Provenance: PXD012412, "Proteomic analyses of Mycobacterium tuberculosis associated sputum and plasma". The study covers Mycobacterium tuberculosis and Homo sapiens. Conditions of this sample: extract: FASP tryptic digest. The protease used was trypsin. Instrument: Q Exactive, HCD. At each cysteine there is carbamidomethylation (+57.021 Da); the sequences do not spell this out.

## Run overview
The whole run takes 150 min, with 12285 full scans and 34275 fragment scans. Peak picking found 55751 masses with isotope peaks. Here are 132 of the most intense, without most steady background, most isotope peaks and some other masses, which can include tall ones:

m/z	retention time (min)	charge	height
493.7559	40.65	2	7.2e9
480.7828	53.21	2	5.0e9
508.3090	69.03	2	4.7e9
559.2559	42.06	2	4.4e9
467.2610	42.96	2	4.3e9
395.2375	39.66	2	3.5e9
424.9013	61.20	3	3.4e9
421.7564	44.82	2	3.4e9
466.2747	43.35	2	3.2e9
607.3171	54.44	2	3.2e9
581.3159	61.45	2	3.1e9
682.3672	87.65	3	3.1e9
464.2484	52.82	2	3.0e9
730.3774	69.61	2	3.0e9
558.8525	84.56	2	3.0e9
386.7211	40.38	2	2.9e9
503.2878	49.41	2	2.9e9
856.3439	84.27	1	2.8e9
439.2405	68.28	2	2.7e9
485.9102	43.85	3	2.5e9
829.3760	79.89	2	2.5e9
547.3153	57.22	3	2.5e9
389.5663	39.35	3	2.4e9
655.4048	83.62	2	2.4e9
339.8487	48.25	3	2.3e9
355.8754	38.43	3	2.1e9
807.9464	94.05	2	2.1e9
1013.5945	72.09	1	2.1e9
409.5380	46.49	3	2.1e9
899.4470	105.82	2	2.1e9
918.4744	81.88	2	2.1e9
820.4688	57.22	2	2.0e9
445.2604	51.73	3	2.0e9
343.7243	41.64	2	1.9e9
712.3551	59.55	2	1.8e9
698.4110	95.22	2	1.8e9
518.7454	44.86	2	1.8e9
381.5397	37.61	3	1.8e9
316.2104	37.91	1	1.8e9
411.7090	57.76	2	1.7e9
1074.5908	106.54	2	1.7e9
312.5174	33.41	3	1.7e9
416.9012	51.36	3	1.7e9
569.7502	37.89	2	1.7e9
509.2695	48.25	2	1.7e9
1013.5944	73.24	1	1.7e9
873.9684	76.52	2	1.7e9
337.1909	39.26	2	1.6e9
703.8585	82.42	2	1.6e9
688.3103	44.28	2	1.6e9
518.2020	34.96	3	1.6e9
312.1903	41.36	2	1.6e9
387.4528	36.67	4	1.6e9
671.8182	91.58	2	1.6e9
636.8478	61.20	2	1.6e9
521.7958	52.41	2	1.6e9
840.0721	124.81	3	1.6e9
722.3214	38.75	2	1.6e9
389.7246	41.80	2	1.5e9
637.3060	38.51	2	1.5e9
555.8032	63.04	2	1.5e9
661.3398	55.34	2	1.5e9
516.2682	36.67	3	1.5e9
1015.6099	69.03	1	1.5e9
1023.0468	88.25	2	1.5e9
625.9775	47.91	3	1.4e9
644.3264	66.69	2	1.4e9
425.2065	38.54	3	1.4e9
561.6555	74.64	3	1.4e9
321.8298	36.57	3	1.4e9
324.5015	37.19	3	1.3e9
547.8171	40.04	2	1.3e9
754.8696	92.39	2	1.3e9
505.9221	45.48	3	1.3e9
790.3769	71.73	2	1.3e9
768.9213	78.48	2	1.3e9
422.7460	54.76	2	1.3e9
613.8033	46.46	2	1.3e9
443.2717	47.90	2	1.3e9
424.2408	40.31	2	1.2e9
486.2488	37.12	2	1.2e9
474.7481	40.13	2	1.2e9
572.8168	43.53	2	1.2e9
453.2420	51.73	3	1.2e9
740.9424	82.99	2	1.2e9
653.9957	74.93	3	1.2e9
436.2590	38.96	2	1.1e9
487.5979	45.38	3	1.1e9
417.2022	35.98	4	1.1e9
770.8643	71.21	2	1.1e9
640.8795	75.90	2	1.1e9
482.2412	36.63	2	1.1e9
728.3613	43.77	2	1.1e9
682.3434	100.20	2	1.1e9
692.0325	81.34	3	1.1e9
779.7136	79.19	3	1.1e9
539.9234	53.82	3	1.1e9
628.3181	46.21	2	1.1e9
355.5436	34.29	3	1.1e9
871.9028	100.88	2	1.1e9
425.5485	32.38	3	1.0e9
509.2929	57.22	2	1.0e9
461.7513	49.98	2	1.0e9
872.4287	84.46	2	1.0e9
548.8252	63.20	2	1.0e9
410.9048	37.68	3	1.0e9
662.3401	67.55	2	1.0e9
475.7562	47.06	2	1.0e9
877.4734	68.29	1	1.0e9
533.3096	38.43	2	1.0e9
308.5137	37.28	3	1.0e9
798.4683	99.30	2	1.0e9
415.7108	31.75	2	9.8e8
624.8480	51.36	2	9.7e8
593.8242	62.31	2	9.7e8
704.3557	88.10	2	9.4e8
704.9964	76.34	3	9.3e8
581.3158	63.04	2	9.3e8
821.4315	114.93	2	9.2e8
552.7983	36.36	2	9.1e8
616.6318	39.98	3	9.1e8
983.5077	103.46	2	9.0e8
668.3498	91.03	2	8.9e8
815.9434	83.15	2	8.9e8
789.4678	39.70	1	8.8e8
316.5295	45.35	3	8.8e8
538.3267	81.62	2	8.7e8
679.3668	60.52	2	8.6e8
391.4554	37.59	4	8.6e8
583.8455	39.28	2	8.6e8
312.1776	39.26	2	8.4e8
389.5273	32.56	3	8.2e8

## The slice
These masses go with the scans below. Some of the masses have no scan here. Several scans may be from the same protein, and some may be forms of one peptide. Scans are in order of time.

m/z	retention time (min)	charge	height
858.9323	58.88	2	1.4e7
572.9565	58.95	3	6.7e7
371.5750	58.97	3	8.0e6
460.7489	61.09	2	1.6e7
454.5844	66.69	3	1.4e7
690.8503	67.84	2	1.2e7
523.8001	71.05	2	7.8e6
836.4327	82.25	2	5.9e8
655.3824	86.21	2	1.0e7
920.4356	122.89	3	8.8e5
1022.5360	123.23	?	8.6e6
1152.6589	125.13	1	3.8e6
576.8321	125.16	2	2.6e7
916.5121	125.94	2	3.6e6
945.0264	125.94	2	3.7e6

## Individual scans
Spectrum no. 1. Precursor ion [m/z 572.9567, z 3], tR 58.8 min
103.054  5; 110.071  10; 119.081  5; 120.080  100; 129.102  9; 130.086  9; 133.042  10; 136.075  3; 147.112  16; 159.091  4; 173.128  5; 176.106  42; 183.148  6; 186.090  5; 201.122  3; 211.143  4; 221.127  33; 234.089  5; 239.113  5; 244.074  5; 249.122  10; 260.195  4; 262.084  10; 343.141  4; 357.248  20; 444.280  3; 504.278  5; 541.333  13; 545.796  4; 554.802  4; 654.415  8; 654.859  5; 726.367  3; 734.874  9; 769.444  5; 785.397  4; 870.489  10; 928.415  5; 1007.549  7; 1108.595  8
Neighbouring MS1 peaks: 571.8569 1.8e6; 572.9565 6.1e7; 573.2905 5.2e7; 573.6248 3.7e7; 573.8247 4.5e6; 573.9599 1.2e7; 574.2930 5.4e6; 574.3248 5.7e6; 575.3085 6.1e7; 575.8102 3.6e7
Assignments: 147.112: y1 +K; 260.195: y2 +L; 357.248: y3 +P; 444.280: y4 +S; 541.333: y5 +P; 654.415: y6 +L; 769.444: y7 +D; 870.489: y8 +T; 1007.549: y9 +H; 504.278: y9^2; 1108.595: y10 +T; 554.802: y10^2; 654.859: y12^2 +TV; 734.874: y13^2 +C; 785.397: y14^2 +T; 249.122: b2 +FT; 129.102: y1-18; 130.086: y1-17; 545.796: y10-18^2; 726.367: y13-17^2; 221.127: a2; 173.128: internal TV-28; 183.148: internal LP-28; 201.122: internal TV; 211.143: internal LP; 234.089: internal TC-28; 239.113: internal TH; 244.074: internal TC-18; 262.084: internal TC; 110.071: immonium H; 120.080: immonium F; 133.042: immonium C(cam)
Potential peptides:
1) FTCTVTHTDLPSPLK (99%)
Source protein: Immunoglobulin heavy constant mu (IGHM, P01871) (or a close relative)

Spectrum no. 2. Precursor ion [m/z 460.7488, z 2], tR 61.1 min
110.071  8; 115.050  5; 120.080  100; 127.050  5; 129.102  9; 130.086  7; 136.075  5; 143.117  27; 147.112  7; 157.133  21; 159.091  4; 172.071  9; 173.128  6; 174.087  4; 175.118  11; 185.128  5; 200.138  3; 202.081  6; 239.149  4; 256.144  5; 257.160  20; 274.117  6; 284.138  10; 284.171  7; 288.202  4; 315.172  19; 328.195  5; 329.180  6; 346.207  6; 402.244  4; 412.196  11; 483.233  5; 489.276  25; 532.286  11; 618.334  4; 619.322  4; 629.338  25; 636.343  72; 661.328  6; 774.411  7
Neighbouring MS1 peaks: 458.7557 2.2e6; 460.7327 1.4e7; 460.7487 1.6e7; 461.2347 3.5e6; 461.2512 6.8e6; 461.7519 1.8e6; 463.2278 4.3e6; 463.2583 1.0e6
Assignments: 175.118: y1 +R; 288.202: y2 +L; 402.244: y3 +N; 489.276: y4 +S; 636.343: y5 +F; 115.050: b2 +GG; 172.071: b3 +G; 618.334: y5-18; 619.322: y5-17; 174.087: internal SN-28; 202.081: internal SN; 120.080: immonium F
Potential peptides:
1) GGGIFSNLR (99%)
Source protein: CD177 antigen (CD177, Q8N6Q3)

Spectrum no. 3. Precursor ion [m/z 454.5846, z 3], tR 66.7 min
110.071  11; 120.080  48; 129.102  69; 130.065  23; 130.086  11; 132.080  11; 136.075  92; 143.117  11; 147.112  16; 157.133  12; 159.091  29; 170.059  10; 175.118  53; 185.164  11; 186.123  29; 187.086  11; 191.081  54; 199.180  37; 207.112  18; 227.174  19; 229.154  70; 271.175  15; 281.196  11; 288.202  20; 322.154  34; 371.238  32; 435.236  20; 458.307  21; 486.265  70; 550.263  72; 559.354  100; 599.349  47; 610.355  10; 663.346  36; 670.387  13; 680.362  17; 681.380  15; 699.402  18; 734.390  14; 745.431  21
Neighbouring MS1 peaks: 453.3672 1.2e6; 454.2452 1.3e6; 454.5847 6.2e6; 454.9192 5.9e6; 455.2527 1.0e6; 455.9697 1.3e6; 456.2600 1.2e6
Assignments: 175.118: y1 +R; 322.154: y2 +M(ox); 550.263: y4 +EV; 663.346: y5 +L; 227.174: b2 +LL; 699.402: b7; 486.265: y4-64; 599.349: y5-64; 199.180: a2
Potential peptides:
1) LLKGEASLEVM(ox)R (90%)
Source protein: Rootletin (CROCC, Q5TZA2)

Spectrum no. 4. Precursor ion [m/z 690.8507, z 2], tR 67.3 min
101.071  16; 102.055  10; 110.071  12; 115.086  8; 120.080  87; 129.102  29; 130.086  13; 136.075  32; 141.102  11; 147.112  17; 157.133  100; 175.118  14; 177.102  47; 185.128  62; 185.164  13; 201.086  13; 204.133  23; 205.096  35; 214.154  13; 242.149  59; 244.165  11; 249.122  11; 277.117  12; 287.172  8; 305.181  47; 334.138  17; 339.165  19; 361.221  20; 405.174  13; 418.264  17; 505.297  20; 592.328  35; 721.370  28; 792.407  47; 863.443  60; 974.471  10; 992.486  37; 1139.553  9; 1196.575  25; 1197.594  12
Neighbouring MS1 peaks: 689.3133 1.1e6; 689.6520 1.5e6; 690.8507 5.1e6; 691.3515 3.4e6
Assignments: no assignments
Potential peptides: not identified

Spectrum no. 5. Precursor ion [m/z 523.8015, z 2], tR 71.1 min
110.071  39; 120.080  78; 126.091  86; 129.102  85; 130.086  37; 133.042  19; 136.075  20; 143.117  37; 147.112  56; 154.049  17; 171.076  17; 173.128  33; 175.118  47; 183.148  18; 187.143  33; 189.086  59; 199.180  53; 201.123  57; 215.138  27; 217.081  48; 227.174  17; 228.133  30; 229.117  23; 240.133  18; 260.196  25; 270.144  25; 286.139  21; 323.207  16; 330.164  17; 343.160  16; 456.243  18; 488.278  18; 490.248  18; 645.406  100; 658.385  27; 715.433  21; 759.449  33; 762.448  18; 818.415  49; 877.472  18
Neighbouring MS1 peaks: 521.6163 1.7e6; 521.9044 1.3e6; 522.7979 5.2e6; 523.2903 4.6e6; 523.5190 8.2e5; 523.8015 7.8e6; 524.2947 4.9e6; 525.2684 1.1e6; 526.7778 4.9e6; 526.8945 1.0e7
Assignments: 175.118: y1 +R; 645.406: y5; 323.207: y5^2; 759.449: y6 +N; 270.144: b3-18; 120.080: immonium F
Potential peptides:
1) SSLNPILFR (65%)
2) something else (35%)
Source protein: Dolichyl-diphosphooligosaccharide--protein glycosyltransferase 48 kDa subunit (DDOST, P39656), if the peptide is right

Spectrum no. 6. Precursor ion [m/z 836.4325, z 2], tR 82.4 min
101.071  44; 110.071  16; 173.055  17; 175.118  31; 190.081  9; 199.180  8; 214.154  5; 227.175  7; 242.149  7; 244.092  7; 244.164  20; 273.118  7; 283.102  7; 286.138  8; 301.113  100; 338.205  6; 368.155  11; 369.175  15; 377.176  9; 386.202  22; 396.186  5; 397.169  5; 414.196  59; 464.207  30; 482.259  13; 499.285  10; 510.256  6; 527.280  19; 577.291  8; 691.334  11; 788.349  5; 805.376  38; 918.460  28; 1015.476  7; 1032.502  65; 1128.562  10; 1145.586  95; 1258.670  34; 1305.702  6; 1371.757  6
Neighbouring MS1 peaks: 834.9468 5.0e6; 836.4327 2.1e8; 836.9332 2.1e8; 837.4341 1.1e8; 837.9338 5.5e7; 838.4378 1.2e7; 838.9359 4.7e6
Assignments: 175.118: y1 +R; 377.176: y3 +SD; 464.207: y4 +S; 577.291: y5 +I; 691.334: y6 +N; 805.376: y7 +N; 918.460: y8 +L; 1032.502: y9 +N; 1145.586: y10 +L; 1258.670: y11 +I; 1371.757: y12 +L; 173.055: b2 +GD; 301.113: b3 +Q; 414.196: b4 +L; 527.280: b5 +I; 788.349: y7-17; 1015.476: y9-17; 1128.562: y10-17; 283.102: b3-18; 396.186: b4-18; 397.169: b4-17; 510.256: b5-17; 273.118: a3; 386.202: a4; 499.285: a5; 199.180: internal LI-28; 214.154: internal QL-28; 227.175: internal LI; 242.149: internal QL; 244.092: internal DQ; 101.071: immonium Q
Potential peptides:
1) GDQLILNLNNISSDR (99%)
Source protein: BPI fold-containing family B member 1 (BPIFB1, Q8TDL5)

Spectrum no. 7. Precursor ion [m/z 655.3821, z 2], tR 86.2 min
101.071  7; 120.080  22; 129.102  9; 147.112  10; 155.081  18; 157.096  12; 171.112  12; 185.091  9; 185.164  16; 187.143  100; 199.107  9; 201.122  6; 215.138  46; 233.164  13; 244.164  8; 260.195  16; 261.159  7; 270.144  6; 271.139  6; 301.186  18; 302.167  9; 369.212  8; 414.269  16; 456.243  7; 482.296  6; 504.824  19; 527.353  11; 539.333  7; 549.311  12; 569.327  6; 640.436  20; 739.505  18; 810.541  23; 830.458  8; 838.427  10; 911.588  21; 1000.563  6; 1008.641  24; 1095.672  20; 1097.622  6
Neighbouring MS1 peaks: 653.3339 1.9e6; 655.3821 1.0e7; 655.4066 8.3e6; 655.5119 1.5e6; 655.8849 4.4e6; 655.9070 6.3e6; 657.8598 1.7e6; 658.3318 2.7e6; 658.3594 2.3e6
Assignments: 147.112: y1 +K; 244.164: y2 +P; 155.081: b2 +GP; 129.102: y1-18
Potential peptides:
1) GPEISEKIIPPK via the M+2 peak (25%)
2) LVAGGRAAWRPR (5%)
3) something else (70%)
More than one peptide fits the precursor and some of the fragments.
Source protein: Titin (TTN, Q8WZ42), if the peptide is right

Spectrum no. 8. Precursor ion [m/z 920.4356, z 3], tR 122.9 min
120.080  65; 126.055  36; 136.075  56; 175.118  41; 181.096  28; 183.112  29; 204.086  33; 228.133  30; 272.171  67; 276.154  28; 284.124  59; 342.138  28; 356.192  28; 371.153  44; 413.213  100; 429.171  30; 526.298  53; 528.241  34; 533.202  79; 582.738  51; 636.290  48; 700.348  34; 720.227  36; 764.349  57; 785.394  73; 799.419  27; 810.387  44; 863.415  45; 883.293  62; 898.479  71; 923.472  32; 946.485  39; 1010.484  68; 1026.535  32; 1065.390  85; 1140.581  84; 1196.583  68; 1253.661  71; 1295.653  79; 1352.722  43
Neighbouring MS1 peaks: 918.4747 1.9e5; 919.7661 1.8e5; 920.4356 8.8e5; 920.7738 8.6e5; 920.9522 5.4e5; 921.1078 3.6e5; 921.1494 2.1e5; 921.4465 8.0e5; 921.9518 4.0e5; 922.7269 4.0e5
Assignments: 175.118: y1 +R; 636.290: y4 +WM(ox)Q; 764.349: y5 +Q; 863.415: y6 +V; 1010.484: y7 +F; 700.348: y5-64; 799.419: y6-64; 946.485: y7-64; 371.153: b4-18; 120.080: immonium F
Potential peptides:
1) ESATITCLVTGFSPADVFVQWM(ox)QR (30%)
2) ESATITCLVTGFSPADVFVQW(ox)MQR (5%)
3) something else (65%)
The peaks do not settle the modification site.
Source protein: Immunoglobulin heavy constant mu (IGHM, P01871) (or a close relative), if the peptide is right

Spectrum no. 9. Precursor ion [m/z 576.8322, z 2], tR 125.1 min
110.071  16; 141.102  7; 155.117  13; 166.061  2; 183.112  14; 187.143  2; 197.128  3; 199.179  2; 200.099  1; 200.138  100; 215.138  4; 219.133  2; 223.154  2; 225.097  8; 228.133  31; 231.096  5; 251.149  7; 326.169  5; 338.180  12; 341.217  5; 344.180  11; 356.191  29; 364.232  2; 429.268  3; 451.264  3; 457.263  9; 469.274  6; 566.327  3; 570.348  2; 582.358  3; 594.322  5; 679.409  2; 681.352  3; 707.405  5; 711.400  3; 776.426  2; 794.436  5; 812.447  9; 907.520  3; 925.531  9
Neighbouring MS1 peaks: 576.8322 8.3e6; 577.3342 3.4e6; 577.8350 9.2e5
Assignments: 219.133: y2 +SI; 356.191: y3 +H; 469.274: y4 +I; 582.358: y5 +I; 711.400: y6 +E; 812.447: y7 +T; 925.531: y8 +I; 228.133: b2 +NI; 341.217: b3 +I; 338.180: y3-18; 451.264: y4-18; 794.436: y7-18; 907.520: y8-18; 200.138: a2; 187.143: internal IT-28; 197.128: internal IT-18; 215.138: internal IT; 223.154: internal IH-28; 225.097: internal HS; 231.096: internal TE; 251.149: internal IH; 326.169: internal ITE-18; 344.180: internal ITE; 364.232: internal IIH; 457.263: internal IITE; 110.071: immonium H
Potential peptides:
1) NIITEIIHSI (99%)
Source protein: BPI fold-containing family B member 1 (BPIFB1, Q8TDL5)

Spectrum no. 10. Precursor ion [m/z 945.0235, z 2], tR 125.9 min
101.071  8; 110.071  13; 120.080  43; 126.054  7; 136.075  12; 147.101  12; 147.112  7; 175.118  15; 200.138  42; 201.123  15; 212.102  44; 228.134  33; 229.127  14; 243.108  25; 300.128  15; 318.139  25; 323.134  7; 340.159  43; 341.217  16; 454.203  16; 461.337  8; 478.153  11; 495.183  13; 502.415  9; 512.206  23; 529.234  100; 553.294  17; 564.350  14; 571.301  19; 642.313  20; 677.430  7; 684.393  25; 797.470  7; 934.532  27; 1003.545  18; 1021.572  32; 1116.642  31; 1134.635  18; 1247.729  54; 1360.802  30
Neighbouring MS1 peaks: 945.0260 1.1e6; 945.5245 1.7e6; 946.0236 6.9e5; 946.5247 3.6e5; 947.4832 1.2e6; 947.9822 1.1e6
Assignments: 318.139: y3 +QNG; 529.234: y5 +PN; 642.313: y6 +L; 228.134: b2 +NI; 341.217: b3 +I; 571.301: b5 +TE; 684.393: b6 +I; 797.470: b7 +I; 934.532: b8 +H; 1021.572: b9 +S; 1134.635: b10 +I; 1247.729: b11 +L; 1360.802: b12 +L; 300.128: y3-18; 512.206: y5-17; 553.294: b5-18; 1003.545: b9-18; 1116.642: b10-18; 200.138: a2; 201.123: internal SI; 212.102: internal PN; 243.108: internal NQ; 340.159: internal PNQ; 454.203: internal PNQN; 101.071: immonium Q; 110.071: immonium H
Potential peptides:
1) NIITEIIHSILLPNQNG (99%)
Source protein: BPI fold-containing family B member 1 (BPIFB1, Q8TDL5)

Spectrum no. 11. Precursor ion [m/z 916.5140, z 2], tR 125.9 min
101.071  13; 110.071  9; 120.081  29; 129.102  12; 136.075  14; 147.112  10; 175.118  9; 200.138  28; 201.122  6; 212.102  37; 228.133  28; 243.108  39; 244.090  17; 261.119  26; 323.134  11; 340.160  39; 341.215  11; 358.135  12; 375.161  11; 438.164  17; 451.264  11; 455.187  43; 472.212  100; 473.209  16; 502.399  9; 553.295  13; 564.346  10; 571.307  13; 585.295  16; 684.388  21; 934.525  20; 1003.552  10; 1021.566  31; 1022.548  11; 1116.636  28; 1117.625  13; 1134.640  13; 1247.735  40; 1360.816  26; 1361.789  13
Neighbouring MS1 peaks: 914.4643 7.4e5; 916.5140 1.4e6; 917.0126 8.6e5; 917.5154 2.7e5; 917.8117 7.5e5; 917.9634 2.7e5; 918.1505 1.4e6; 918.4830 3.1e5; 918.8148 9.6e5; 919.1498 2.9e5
Compared with scan 10, this peptide measures about 57.02 Da lighter. The two peak together, so the shorter may have broken off the longer in the ion source. Shared peaks include that scan's b3, b5, b6, b8, b9, b10, b11 and b12. Moved by the same mass: scan 10's y3 to 261.119 (y2 here), y5 to 472.212 (y4 here), y6 to 585.295 (y5 here).
Assignments: 261.119: y2 +QN; 375.161: y3 +N; 472.212: y4 +P; 585.295: y5 +L; 228.133: b2 +NI; 341.215: b3 +I; 571.307: b5 +TE; 684.388: b6 +I; 934.525: b8 +IH; 1021.566: b9 +S; 1134.640: b10 +I; 1247.735: b11 +L; 1360.816: b12 +L; 243.108: y2-18; 244.090: y2-17; 358.135: y3-17; 455.187: y4-17; 553.295: b5-18; 1003.552: b9-18; 1116.636: b10-18; 1117.625: b10-17; 200.138: a2; 201.122: internal SI; 212.102: internal PN; 340.160: internal PNQ; 451.264: internal IIHS; 101.071: immonium Q; 110.071: immonium H
Potential peptides:
1) NIITEIIHSILLPNQN (99%)
Source protein: BPI fold-containing family B member 1 (BPIFB1, Q8TDL5)

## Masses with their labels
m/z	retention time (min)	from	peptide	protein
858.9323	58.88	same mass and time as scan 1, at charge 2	FTCTVTHTDLPSPLK	IGHM (or a close relative)
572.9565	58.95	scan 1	FTCTVTHTDLPSPLK	IGHM (or a close relative)
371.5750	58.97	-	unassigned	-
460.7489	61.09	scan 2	GGGIFSNLR	CD177
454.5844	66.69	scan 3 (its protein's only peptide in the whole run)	LLKGEASLEVM(ox)R	CROCC (rests on one peptide)
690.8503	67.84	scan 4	unassigned	-
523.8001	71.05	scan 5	SSLNPILFR (uncertain)	DDOST, if the peptide is right
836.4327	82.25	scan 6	GDQLILNLNNISSDR	BPIFB1
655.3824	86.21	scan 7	GPEISEKIIPPK via the M+2 peak (only a guess)	TTN, if the peptide is right
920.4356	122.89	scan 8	ESATITCLVTGFSPADVFVQWM(ox)QR (only a guess)	IGHM (or a close relative), if the peptide is right
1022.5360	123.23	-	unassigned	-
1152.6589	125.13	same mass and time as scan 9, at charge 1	NIITEIIHSI	BPIFB1
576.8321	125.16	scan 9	NIITEIIHSI	BPIFB1
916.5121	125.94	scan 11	NIITEIIHSILLPNQN	BPIFB1
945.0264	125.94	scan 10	NIITEIIHSILLPNQNG	BPIFB1

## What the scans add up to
- Scans 6, 9, 10 and 11: 4 peptides of BPI fold-containing family B member 1 (BPIFB1, Q8TDL5). These scans cover residues 392-406 and 424-440 of its 484 residues.